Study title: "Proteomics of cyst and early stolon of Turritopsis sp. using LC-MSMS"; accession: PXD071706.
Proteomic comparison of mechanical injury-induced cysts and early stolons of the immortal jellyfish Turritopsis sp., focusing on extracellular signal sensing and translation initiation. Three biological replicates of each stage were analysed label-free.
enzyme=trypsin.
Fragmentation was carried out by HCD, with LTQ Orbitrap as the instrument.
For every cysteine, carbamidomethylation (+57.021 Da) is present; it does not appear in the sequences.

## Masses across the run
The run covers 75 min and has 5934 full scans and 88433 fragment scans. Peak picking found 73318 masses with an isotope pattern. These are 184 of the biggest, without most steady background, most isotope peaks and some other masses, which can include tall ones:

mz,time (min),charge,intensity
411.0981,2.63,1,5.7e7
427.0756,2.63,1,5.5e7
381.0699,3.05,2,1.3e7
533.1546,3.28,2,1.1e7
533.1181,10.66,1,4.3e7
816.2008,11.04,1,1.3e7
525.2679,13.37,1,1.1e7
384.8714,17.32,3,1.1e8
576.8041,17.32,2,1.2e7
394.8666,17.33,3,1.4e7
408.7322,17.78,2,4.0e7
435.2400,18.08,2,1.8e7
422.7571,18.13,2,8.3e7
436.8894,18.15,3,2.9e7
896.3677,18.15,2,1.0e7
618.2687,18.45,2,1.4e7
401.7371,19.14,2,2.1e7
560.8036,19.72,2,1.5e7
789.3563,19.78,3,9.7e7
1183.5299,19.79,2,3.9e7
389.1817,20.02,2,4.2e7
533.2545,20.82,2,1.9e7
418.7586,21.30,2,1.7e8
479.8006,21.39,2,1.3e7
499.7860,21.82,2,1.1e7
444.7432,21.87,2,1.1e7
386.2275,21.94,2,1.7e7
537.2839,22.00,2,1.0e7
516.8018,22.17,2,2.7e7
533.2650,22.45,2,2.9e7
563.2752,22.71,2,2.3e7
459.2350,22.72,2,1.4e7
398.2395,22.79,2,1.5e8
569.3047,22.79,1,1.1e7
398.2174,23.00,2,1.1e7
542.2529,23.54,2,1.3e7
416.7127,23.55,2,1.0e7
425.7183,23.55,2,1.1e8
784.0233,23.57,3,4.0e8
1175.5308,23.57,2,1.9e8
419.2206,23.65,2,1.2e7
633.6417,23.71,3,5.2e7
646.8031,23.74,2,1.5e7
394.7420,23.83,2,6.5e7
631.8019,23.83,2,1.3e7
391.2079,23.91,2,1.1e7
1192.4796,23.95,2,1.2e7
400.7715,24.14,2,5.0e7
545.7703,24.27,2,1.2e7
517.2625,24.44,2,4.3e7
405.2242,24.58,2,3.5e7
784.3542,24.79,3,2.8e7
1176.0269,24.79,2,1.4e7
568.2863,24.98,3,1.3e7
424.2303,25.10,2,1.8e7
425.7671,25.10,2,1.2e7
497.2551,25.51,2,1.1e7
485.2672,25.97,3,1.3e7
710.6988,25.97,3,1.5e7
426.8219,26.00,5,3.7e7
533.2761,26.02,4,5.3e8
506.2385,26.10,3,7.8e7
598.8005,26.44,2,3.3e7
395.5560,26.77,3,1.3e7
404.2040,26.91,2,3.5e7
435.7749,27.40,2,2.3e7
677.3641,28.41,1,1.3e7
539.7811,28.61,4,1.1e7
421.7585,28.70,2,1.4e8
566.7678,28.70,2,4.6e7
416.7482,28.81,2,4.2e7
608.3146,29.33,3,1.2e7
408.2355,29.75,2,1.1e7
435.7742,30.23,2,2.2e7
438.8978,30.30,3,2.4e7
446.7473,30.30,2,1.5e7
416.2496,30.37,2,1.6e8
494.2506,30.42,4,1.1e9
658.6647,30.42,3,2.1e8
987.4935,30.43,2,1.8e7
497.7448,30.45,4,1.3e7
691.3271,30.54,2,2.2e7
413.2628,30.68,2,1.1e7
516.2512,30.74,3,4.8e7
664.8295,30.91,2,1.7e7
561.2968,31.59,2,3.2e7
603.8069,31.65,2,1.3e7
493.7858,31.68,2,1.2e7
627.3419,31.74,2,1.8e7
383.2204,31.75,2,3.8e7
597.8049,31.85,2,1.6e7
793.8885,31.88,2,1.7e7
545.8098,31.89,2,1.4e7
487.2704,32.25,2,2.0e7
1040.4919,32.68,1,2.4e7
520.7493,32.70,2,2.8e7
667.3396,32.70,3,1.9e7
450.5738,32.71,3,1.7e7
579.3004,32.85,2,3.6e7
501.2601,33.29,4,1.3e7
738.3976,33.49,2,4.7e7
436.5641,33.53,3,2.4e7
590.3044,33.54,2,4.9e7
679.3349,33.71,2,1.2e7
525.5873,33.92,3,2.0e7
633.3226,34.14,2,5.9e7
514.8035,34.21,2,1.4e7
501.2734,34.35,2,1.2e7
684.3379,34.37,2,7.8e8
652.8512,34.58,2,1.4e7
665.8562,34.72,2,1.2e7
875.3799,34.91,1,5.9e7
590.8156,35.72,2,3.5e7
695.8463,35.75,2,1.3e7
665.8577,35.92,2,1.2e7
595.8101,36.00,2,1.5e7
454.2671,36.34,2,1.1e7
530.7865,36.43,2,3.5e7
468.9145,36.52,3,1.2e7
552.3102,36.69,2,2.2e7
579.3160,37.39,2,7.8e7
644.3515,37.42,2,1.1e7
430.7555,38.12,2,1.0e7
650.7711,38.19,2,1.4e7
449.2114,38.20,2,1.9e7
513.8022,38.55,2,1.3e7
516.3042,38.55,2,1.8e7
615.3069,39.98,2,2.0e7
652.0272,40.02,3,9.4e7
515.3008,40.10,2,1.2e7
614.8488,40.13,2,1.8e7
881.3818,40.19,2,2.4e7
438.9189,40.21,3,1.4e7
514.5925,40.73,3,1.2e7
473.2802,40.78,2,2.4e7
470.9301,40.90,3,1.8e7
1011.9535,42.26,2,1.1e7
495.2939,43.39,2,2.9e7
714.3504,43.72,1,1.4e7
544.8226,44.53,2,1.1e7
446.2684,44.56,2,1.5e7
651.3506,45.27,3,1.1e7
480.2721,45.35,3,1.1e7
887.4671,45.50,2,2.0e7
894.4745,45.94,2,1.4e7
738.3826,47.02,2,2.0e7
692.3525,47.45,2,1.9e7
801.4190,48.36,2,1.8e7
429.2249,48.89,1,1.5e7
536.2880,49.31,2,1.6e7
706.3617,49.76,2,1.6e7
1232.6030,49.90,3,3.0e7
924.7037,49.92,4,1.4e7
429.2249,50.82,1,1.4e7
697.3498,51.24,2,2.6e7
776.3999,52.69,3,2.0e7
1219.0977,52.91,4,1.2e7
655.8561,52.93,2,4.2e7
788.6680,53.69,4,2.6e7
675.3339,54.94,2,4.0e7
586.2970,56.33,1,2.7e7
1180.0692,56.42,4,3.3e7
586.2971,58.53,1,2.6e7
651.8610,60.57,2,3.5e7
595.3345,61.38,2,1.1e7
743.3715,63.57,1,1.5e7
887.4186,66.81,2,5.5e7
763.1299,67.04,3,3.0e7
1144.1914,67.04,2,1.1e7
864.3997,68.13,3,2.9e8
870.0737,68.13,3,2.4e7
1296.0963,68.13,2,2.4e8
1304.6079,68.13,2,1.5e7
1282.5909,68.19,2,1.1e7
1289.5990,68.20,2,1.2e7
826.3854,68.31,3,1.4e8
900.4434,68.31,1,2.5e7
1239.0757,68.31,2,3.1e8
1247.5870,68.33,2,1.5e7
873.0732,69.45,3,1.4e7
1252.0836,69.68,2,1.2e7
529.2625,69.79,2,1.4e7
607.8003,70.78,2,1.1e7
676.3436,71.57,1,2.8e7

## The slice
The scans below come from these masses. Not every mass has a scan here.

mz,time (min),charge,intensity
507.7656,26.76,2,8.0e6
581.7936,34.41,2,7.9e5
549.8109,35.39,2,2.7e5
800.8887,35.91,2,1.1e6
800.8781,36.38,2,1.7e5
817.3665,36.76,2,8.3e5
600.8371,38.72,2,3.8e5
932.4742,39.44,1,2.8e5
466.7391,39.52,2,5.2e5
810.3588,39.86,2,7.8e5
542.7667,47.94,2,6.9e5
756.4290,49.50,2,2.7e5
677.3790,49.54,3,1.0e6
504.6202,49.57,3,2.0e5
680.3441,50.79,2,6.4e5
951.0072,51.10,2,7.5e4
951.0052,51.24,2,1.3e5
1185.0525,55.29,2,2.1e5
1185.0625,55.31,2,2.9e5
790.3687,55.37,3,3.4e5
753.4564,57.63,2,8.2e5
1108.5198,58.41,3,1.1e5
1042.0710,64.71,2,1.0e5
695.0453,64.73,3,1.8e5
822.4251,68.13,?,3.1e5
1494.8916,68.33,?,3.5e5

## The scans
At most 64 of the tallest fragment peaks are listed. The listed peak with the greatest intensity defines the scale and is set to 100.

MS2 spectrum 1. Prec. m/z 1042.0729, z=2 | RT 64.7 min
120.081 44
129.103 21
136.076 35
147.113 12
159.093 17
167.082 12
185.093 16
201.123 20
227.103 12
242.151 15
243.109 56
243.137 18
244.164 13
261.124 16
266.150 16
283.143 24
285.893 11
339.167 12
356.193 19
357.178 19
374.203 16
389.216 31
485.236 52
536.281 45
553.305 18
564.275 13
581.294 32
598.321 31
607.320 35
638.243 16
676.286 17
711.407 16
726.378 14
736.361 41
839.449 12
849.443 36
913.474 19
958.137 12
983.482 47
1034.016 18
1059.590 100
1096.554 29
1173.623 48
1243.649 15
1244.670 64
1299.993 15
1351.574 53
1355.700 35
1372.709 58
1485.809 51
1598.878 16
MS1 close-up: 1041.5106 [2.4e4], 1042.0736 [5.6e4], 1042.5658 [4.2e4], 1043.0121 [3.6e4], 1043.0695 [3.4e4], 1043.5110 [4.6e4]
Peak labels: {"y1": 147.113, "y4": 389.216, "y5": 536.281, "y6": 607.320, "y7": 736.361, "y8": 849.443, "y10": 1059.590, "y11": 1173.623, "y12": 1244.670, "y13": 1372.709, "y14": 1485.809, "y15": 1598.878, "b2": 243.137, "b3": 357.178, "b4": 485.236, "b5": 598.321, "b6": 711.407, "b7": 839.449, "y1-H2O": 129.103, "y2-NH3": 201.123, "y13-NH3": 1355.700, "b3-H2O": 339.167, "b5-NH3": 581.294, "internal QL": 242.151, "internal NQ": 243.109, "internal NQL": 356.193, "F immonium": 120.081}
Putative peptide: LENQLLQANPILEAFGNAK
ID confidence: secure

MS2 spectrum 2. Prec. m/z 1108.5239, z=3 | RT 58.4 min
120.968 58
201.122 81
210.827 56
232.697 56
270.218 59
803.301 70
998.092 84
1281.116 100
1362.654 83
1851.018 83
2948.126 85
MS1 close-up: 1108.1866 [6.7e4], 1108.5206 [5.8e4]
Peak labels: {"y21^2": 1281.116, "b2": 201.122}
Putative peptide: TVEMSVDRSSFDEVM(ox)VPCYNPMEFIPVK with an M+1 precursor
ID confidence: outside chance
Next best: TVEMSVDRSSFDEVMVPCYNPM(ox)EFIPVK with an M+1 precursor (outside chance); TVEM(ox)SVDRSSFDEVMVPCYNPMEFIPVK with an M+1 precursor (outside chance)
The fragments leave the site open.

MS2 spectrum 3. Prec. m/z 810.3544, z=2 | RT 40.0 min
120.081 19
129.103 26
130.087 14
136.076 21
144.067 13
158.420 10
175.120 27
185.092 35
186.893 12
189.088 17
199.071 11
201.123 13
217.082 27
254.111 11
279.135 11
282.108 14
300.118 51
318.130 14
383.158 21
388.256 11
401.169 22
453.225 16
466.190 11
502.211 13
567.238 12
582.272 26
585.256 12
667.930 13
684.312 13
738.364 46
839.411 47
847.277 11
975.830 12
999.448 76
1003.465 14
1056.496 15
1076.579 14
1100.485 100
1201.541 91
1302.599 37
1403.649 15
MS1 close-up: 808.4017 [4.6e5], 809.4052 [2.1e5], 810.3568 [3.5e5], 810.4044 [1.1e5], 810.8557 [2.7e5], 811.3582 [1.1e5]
Peak labels: {"y1": 175.120, "y3": 453.225, "y4": 582.272, "y6": 738.364, "y7": 839.411, "y8": 999.448, "y9": 1100.485, "y10": 1201.541, "y11": 1302.599, "y12": 1403.649, "b2": 217.082, "b3": 318.130, "b2-H2O": 199.071, "b3-H2O": 300.118, "b4-H2O": 401.169, "b5-H2O": 502.211, "a2": 189.088, "F immonium": 120.081}
Putative peptide: DTTTTTCTGVEMFR
ID confidence: secure

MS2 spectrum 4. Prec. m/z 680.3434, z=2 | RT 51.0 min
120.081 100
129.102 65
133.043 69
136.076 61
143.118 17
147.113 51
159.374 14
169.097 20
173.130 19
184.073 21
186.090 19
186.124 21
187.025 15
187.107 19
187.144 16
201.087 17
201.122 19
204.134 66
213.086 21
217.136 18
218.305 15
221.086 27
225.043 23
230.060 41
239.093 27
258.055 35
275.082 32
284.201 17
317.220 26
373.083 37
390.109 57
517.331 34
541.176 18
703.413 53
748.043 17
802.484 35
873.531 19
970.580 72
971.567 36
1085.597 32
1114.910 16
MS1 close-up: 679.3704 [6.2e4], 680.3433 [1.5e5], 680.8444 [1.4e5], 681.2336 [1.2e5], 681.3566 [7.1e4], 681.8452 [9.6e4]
Peak labels: {"y1": 147.113, "y2": 204.134, "y3": 317.220, "y5": 517.331, "y6": 703.413, "y7": 802.484, "y8": 873.531, "y9": 970.580, "y10": 1085.597, "b2": 275.082, "b3": 390.109, "y1-H2O": 129.102, "y2-H2O": 186.124, "y2-NH3": 187.107, "b2-NH3": 258.055, "b3-NH3": 373.083, "b5-NH3": 541.176, "a1": 133.043, "internal PA": 169.097, "internal SI-CO": 173.130, "internal SI": 201.122, "internal DP": 213.086}
Putative peptide: CNDPAVWSILGK
ID confidence: secure

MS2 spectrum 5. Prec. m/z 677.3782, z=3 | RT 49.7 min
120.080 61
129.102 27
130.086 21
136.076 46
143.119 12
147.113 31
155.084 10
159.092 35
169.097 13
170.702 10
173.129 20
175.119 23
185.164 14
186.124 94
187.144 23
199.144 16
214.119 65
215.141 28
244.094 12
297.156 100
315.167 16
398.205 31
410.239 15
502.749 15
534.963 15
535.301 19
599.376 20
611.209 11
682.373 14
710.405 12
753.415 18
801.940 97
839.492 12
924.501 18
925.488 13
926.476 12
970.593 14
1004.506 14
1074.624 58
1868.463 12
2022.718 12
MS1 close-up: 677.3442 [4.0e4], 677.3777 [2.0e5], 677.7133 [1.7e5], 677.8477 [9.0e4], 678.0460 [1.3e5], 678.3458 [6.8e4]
Peak labels: {"y1": 147.113, "y3^2": 187.144, "y5": 599.376, "y9": 1074.624, "y14^2": 753.415, "y15^2": 801.940, "b2": 214.119, "b3": 315.167, "y1-H2O": 129.102, "y1-NH3": 130.086, "y6-NH3": 710.405, "b3-H2O": 297.156, "b4-H2O": 410.239, "a2": 186.124, "internal TI": 215.141, "internal PSGGV": 398.205}
Putative peptide: NVTIPSGGVMPHIQPELLK
ID confidence: probable

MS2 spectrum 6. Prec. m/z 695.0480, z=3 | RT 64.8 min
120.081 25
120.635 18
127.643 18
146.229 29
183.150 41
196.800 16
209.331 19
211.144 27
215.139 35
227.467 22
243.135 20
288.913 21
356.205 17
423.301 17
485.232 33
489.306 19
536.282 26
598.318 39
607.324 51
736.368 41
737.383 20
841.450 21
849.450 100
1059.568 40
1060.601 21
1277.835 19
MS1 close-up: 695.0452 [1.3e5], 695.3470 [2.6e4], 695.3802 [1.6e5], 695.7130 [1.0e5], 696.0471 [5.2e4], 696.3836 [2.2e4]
The same neutral mass as scan 1, at another charge and at about the same time. The peaks in common include scan 1's b2, b4, b5, y5, y6, y7, y8 and y10.
Peak labels: {"y5": 536.282, "y6": 607.324, "y7": 736.368, "y8": 849.450, "y10": 1059.568, "b2": 243.135, "b4": 485.232, "b5": 598.318, "a2": 215.139, "internal PI-CO": 183.150, "internal PI": 211.144, "F immonium": 120.081}
Putative peptide: LENQLLQANPILEAFGNAK
ID confidence: probable

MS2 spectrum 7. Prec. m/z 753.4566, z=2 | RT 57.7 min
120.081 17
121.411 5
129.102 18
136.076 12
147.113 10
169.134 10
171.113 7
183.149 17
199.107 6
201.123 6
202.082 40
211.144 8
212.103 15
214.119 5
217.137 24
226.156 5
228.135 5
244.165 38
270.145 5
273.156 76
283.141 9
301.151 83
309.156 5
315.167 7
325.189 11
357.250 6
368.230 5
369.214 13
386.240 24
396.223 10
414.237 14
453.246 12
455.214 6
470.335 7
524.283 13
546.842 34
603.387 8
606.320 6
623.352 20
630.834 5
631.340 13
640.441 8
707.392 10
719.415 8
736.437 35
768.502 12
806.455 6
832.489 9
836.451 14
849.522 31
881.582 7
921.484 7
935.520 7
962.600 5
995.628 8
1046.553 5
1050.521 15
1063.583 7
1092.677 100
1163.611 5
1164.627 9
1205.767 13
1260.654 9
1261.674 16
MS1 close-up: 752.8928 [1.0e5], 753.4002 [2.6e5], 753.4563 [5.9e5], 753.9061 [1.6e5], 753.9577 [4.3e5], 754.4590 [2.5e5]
Peak labels: {"y1": 147.113, "y2": 244.165, "y3": 357.250, "y4": 470.335, "y6": 640.441, "y7": 768.502, "y8": 881.582, "y9": 995.628, "y10": 1092.677, "y10^2": 546.842, "y11": 1205.767, "y11^2": 603.387, "b3": 202.082, "b4": 301.151, "b5": 414.237, "y1-H2O": 129.102, "y2-H2O": 226.156, "b4-H2O": 283.141, "b5-H2O": 396.223, "a4": 273.156, "a5": 386.240, "internal AV": 171.113, "internal LP-CO": 183.149, "internal LP": 211.144, "internal PN": 212.103, "internal GGV": 214.119, "internal NI": 228.135, "internal LPN": 325.189, "internal PNIQ": 453.246, "internal PNIQA": 524.283, "internal PNIQAV": 623.352}
Putative peptide: SGGVLPNIQAVLLPK
ID confidence: secure

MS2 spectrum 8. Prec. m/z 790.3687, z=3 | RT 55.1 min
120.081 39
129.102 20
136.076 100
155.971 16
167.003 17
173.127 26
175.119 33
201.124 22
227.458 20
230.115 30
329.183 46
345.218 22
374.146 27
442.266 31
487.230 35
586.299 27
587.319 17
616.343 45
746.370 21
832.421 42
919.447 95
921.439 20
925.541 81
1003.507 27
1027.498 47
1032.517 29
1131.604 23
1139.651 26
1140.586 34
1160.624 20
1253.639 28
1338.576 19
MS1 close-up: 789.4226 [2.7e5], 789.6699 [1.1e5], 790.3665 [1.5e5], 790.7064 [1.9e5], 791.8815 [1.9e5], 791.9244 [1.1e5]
Peak labels: {"y1": 175.119, "y6": 616.343, "y8": 832.421, "y9": 919.447, "y10": 1032.517, "b3": 374.146, "b4": 487.230, "b5": 586.299, "internal QLS": 329.183, "Y immonium": 136.076}
Putative peptide: CVNLVSDEYEQLSSEGLEAAR
ID confidence: probable

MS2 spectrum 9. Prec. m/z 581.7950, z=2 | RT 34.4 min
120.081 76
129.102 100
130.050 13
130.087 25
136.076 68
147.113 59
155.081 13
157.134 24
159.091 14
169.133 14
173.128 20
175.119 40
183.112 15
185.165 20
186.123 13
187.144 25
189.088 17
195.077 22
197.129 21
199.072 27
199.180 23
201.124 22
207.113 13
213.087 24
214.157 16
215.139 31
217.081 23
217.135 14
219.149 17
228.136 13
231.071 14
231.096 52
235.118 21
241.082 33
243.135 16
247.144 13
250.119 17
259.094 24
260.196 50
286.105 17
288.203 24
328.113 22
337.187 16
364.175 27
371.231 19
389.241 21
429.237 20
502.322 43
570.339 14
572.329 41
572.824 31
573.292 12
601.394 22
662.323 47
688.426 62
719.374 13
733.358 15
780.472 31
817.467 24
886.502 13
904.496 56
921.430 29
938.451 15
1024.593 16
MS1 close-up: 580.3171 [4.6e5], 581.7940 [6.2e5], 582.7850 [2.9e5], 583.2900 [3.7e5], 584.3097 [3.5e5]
Peak labels: {"y1": 147.113, "y2": 260.196, "y3": 389.241, "y4": 502.322, "y5": 601.394, "y6": 688.426, "y7": 817.467, "y8": 904.496, "b2": 259.094, "y1-H2O": 129.102, "y1-NH3": 130.087, "y3-H2O": 371.231, "y8-H2O": 886.502, "b2-H2O": 241.082, "b3-H2O": 328.113, "a2": 231.096, "precursor-NH3^2": 573.292, "internal ESVL": 429.237}
Putative peptide: EESESVLELK
ID confidence: secure

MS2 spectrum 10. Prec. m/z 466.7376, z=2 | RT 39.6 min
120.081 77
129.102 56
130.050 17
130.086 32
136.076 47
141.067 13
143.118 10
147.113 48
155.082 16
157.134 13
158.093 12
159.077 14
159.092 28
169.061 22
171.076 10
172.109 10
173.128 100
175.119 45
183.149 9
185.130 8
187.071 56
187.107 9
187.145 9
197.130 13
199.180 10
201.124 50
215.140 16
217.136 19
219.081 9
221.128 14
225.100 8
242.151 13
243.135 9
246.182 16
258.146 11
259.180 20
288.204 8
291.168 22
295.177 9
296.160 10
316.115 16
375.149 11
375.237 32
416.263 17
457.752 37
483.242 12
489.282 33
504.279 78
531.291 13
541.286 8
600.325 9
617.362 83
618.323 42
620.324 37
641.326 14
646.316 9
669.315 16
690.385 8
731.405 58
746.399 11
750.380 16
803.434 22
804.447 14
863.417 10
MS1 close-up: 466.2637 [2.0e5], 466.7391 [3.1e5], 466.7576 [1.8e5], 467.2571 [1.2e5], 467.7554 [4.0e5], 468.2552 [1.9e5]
Peak labels: {"y1": 175.119, "y2": 288.204, "y3": 375.237, "y4": 504.279, "y5": 617.362, "y6": 746.399, "y7": 803.434, "b2": 187.071, "b3": 316.115, "y1-NH3": 158.093, "b2-H2O": 169.061, "a2": 159.077}
Putative peptide: EGELESLR
ID confidence: secure

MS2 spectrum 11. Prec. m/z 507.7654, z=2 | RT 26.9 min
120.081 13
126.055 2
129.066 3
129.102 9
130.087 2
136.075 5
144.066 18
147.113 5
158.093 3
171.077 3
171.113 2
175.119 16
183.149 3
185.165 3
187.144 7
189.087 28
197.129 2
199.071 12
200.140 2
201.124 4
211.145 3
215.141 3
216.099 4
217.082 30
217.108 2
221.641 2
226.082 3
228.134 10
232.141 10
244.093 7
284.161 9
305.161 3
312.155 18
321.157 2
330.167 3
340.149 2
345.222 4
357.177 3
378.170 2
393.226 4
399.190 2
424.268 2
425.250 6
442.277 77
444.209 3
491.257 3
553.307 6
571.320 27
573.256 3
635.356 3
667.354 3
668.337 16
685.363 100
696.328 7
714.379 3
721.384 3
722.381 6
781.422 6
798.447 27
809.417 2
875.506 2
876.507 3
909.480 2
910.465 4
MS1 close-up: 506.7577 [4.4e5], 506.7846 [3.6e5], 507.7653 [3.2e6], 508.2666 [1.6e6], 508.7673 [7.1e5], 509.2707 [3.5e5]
Peak labels: no assignments
Putative peptide: unidentified

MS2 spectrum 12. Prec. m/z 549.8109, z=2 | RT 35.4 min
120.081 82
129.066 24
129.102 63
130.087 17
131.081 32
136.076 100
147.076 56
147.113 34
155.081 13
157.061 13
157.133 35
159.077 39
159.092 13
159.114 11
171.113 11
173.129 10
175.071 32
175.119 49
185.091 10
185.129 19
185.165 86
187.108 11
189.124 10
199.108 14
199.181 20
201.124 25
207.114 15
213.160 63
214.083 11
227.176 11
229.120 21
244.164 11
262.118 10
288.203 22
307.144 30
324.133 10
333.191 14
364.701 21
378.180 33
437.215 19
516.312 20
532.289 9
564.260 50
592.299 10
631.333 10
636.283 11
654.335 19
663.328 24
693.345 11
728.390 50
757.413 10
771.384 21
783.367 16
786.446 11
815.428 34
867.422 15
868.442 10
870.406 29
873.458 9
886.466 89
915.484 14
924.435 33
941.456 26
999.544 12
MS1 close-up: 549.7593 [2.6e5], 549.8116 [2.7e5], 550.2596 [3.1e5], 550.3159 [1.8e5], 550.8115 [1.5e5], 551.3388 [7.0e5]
Peak labels: {"y1": 175.119, "y4": 516.312, "y5": 631.333, "y6": 728.390, "y6^2": 364.701, "y7": 815.428, "y8": 886.466, "y9": 999.544, "b2": 213.160, "y8-H2O": 868.442, "a2": 185.165}
Putative peptide: VLASPDLEVR
ID confidence: secure

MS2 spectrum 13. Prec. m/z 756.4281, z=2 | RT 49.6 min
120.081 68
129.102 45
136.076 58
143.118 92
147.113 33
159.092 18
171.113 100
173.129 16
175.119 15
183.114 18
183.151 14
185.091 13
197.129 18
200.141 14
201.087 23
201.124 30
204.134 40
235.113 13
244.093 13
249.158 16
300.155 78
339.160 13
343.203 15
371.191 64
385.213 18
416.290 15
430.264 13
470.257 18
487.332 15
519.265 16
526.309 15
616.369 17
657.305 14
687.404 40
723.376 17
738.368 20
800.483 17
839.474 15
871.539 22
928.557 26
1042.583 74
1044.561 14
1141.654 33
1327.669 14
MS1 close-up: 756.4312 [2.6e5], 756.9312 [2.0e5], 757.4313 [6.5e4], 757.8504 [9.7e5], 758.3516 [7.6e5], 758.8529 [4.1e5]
Peak labels: {"y1": 147.113, "y2": 204.134, "y4": 416.290, "y5": 487.332, "y6": 616.369, "y7": 687.404, "y8": 800.483, "y9": 871.539, "y10": 928.557, "y11": 1042.583, "y12": 1141.654, "b2": 171.113, "b3": 300.155, "b4": 371.191, "b5": 470.257, "y1-H2O": 129.102, "a2": 143.118, "internal EA": 201.087}
Putative peptide: AVEAVNGAIAEALVGK
ID confidence: secure

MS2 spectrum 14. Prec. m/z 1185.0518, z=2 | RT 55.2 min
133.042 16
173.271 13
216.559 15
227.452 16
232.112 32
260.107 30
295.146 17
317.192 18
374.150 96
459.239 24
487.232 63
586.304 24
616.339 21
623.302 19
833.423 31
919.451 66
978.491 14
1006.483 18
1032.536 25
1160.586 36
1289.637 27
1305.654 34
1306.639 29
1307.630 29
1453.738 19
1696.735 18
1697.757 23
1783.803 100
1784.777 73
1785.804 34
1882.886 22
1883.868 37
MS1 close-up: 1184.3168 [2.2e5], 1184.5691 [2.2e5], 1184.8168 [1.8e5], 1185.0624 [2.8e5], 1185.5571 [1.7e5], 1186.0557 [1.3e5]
Same neutral mass as scan 8, at another charge and at about the same time. Recurring here: that scan's b3, b4, b5, y6, y9 and y10.
Peak labels: {"y3": 317.192, "y6": 616.339, "y9": 919.451, "y10": 1032.536, "y11": 1160.586, "y12": 1289.637, "y16": 1783.803, "y17": 1882.886, "b2": 260.107, "b3": 374.150, "b4": 487.232, "b5": 586.304, "a1": 133.042, "a2": 232.112, "a4": 459.239}
Putative peptide: CVNLVSDEYEQLSSEGLEAAR
ID confidence: secure

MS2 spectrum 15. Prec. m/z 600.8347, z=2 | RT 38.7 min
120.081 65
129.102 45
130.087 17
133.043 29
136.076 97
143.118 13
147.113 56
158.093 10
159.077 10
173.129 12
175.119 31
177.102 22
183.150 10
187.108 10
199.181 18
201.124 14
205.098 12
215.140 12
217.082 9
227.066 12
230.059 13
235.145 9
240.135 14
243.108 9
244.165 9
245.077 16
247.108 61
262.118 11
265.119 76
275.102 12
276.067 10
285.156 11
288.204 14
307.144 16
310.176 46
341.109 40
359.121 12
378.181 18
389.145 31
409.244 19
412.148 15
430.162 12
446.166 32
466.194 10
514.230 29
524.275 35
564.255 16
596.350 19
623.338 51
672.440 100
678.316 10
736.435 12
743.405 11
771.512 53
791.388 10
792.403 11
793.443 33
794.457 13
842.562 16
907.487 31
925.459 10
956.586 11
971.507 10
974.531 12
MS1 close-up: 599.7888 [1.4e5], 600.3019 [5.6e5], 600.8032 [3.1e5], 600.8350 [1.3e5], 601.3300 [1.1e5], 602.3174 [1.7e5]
Peak labels: {"y1": 175.119, "y2": 288.204, "y6": 672.440, "y7": 771.512, "y9": 956.586, "b2": 245.077, "b3": 359.121, "b4": 430.162, "y1-NH3": 158.093, "b2-H2O": 227.066, "b3-H2O": 341.109, "b4-H2O": 412.148, "a2": 217.082, "internal NAV": 285.156}
Putative peptide: EDNAVATIVIR
ID confidence: secure

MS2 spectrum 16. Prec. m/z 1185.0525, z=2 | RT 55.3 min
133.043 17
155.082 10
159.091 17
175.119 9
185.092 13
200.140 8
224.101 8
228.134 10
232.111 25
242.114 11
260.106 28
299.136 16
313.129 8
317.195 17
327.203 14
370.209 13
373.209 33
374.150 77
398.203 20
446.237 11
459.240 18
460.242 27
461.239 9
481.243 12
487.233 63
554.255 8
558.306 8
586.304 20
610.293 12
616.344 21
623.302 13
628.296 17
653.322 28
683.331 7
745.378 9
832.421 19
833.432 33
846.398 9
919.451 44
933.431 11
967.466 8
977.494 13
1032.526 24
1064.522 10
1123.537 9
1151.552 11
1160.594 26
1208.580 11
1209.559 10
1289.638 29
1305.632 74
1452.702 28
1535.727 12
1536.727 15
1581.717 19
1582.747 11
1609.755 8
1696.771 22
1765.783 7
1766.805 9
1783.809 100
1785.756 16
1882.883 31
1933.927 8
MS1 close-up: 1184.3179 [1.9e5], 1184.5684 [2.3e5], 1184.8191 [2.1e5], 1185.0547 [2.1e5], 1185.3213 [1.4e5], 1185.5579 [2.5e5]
Same precursor as scan 14 and at about the same time. The peaks in common include that scan's y3, y6, y9, y10, y11, y12, y16 and y17.
Peak labels: {"y1": 175.119, "y3": 317.195, "y4": 446.237, "y6": 616.344, "y7": 745.378, "y8": 832.421, "y9": 919.451, "y10": 1032.526, "y11": 1160.594, "y12": 1289.638, "y13": 1452.702, "y14": 1581.717, "y15": 1696.771, "y16": 1783.809, "y17": 1882.883, "b2": 260.106, "b3": 374.150, "b4": 487.233, "b5": 586.304, "y16-H2O": 1765.783, "y16-NH3": 1766.805, "y17-NH3^2": 933.431, "a1": 133.043, "a2": 232.111, "a4": 459.240, "a5": 558.306, "internal NL-CO": 200.140, "internal NL": 228.134, "internal VNL": 327.203}
Putative peptide: CVNLVSDEYEQLSSEGLEAAR
ID confidence: secure

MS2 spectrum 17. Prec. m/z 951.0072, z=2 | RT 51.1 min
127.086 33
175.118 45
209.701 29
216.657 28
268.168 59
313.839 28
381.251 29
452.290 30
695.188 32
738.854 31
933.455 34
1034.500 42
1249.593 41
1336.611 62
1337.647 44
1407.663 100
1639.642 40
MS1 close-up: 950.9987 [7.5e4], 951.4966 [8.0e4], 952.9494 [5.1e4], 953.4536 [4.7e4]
Peak labels: {"y1": 175.118, "y10": 1034.500, "y12": 1249.593, "y13": 1336.611, "y14": 1407.663, "b3": 268.168, "b4": 381.251, "a2": 127.086}
Putative peptide: GPLLIASSQGGMSIEDVAR
ID confidence: probable

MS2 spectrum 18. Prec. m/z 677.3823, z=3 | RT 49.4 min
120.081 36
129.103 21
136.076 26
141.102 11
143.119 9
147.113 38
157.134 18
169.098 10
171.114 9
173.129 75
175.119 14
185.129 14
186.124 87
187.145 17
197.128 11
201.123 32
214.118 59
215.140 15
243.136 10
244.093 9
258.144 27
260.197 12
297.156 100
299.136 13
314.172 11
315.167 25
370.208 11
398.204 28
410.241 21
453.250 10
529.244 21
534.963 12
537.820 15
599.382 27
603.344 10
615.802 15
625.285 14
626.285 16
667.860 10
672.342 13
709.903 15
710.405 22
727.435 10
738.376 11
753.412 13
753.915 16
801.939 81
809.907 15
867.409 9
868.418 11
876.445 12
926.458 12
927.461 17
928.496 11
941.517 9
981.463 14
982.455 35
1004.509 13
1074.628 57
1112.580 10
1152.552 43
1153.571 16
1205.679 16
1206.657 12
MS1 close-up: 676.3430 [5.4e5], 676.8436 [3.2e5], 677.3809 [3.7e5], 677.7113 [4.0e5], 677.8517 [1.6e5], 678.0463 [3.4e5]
The same precursor as scan 5 and at about the same time. Recurring here: scan 5's b2, b3, y1, y3^2, y5, y9, y14^2 and y15^2.
Peak labels: {"y1": 147.113, "y2": 260.197, "y3^2": 187.145, "y5": 599.382, "y6": 727.435, "y9": 1074.628, "y9^2": 537.820, "y10": 1205.679, "y10^2": 603.344, "y13^2": 709.903, "y14^2": 753.412, "y15^2": 801.939, "b2": 214.118, "b3": 315.167, "y1-H2O": 129.103, "y6-NH3": 710.405, "b3-H2O": 297.156, "b4-H2O": 410.241, "a2": 186.124, "internal VT-CO": 173.129, "internal TI-H2O": 197.128, "internal VT": 201.123, "internal TI": 215.140, "internal EL": 243.136, "internal PSGG": 299.136, "internal PSGGV": 398.204, "internal PSGGVM": 529.244, "y14^2 isotope": 753.915}
Putative peptide: NVTIPSGGVMPHIQPELLK
ID confidence: probable

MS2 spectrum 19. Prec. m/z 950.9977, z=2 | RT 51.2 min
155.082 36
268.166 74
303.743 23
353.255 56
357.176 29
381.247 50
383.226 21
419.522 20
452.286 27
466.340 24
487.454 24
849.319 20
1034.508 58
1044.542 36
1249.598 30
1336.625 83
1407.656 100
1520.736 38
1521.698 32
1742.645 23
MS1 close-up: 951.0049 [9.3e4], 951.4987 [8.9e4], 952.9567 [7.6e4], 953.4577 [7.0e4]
The same precursor as scan 17 and at about the same time. The peaks in common include that scan's b3, b4, y10, y12, y13 and y14.
Peak labels: {"y10": 1034.508, "y12": 1249.598, "y13": 1336.625, "y14": 1407.656, "y15": 1520.736, "b2": 155.082, "b3": 268.166, "b4": 381.247, "a4": 353.255}
Putative peptide: GPLLIASSQGGMSIEDVAR
ID confidence: probable

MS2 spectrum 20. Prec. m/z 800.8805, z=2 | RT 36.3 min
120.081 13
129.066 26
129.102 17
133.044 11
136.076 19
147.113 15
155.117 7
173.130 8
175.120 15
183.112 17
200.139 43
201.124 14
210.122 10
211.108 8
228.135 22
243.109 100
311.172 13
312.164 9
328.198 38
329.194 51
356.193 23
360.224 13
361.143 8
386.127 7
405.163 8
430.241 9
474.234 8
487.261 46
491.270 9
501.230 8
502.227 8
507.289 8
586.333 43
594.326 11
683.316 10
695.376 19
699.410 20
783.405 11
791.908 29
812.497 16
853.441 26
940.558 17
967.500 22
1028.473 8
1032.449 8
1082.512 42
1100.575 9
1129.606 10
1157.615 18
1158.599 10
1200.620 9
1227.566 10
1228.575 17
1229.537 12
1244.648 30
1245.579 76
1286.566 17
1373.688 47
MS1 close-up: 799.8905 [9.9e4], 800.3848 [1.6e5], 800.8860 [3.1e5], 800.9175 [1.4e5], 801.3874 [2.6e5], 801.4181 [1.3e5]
Peak labels: {"y1": 147.113, "y3": 360.224, "y4": 507.289, "y5": 594.326, "y6": 695.376, "y8": 853.441, "y10": 1082.512, "y11": 1245.579, "b2": 129.066, "b3": 243.109, "b4": 356.193, "y1-H2O": 129.102, "y11-H2O": 1227.566, "b5-NH3": 502.227, "a4": 328.198, "F immonium": 120.081, "Y immonium": 136.076}
Putative peptide: AGNIYDNGTTSFNVK
ID confidence: secure

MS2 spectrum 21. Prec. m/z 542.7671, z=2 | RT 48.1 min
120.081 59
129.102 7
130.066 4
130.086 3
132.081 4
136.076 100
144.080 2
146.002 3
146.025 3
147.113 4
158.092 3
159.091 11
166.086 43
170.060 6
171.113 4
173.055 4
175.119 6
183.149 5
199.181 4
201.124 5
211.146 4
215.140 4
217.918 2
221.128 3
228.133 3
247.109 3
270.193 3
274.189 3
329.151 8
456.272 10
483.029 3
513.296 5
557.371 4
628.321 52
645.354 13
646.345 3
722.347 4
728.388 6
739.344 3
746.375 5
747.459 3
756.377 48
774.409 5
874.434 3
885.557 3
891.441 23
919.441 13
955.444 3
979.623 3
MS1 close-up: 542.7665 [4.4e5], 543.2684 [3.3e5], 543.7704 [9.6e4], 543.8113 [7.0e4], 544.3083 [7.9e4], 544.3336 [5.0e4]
Peak labels: {"y1": 166.086, "y2": 329.151, "b2": 270.193, "b3": 456.272, "b4": 513.296, "b5": 628.321, "b6": 756.377, "b7": 919.441, "b6-NH3": 739.344, "a6": 728.388, "internal GD": 173.055, "F immonium": 120.081, "Y immonium": 136.076, "W immonium": 159.091}
Putative peptide: RLWGDQYF
ID confidence: secure

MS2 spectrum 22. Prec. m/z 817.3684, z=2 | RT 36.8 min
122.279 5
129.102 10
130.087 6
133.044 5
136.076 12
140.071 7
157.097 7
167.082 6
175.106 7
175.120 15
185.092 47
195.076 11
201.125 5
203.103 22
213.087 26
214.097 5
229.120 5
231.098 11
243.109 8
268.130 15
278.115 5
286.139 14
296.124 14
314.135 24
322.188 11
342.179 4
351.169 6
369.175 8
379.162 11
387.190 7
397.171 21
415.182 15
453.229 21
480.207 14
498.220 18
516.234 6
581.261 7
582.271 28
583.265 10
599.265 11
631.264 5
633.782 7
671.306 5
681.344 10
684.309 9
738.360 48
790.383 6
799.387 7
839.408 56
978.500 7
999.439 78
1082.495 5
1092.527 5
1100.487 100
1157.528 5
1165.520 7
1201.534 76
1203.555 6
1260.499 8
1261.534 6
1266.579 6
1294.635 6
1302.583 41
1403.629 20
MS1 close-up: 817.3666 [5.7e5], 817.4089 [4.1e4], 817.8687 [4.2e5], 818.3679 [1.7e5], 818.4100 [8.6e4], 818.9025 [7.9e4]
Peak labels: no assignments
Putative peptide: no peptide assigned

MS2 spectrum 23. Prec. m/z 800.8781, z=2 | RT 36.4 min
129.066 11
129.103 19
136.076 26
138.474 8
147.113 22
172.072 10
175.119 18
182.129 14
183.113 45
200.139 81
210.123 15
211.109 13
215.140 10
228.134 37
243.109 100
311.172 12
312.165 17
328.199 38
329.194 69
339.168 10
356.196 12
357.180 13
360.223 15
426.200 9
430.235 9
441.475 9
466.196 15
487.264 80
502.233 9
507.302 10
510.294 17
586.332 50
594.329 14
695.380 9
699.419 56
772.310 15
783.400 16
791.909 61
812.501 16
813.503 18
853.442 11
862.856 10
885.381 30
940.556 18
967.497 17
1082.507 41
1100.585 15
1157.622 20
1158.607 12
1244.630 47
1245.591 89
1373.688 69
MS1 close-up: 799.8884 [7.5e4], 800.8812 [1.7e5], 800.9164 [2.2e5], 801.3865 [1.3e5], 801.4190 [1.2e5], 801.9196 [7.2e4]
Same precursor as scan 20 and at about the same time. The peaks in common include scan 20's y1, y3, y4, y5, y6, y8, y10 and y11.
Peak labels: {"y1": 147.113, "y3": 360.223, "y4": 507.302, "y5": 594.329, "y6": 695.380, "y8": 853.442, "y9": 967.497, "y10": 1082.507, "y11": 1245.591, "b2": 129.066, "b3": 243.109, "b4": 356.196, "y1-H2O": 129.103, "b4-NH3": 339.168, "b5-NH3": 502.233, "a4": 328.199, "Y immonium": 136.076}
Putative peptide: AGNIYDNGTTSFNVK
ID confidence: secure

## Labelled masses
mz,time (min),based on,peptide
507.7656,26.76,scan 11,unassigned
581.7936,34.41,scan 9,EESESVLELK
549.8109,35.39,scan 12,VLASPDLEVR
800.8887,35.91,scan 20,AGNIYDNGTTSFNVK
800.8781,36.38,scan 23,AGNIYDNGTTSFNVK
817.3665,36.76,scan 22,unassigned
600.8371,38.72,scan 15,EDNAVATIVIR
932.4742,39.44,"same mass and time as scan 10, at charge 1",EGELESLR
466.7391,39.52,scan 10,EGELESLR
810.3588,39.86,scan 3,DTTTTTCTGVEMFR
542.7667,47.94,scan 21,RLWGDQYF
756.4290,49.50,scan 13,AVEAVNGAIAEALVGK
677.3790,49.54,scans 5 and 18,NVTIPSGGVMPHIQPELLK
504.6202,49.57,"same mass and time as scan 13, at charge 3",AVEAVNGAIAEALVGK
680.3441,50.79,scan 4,CNDPAVWSILGK
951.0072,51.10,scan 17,GPLLIASSQGGMSIEDVAR
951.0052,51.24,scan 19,GPLLIASSQGGMSIEDVAR
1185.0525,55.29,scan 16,CVNLVSDEYEQLSSEGLEAAR
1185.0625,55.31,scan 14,CVNLVSDEYEQLSSEGLEAAR
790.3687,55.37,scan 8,CVNLVSDEYEQLSSEGLEAAR
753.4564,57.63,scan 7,SGGVLPNIQAVLLPK
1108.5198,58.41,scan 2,TVEMSVDRSSFDEVM(ox)VPCYNPMEFIPVK with an M+1 precursor (only a guess)
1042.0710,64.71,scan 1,LENQLLQANPILEAFGNAK
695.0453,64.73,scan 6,LENQLLQANPILEAFGNAK
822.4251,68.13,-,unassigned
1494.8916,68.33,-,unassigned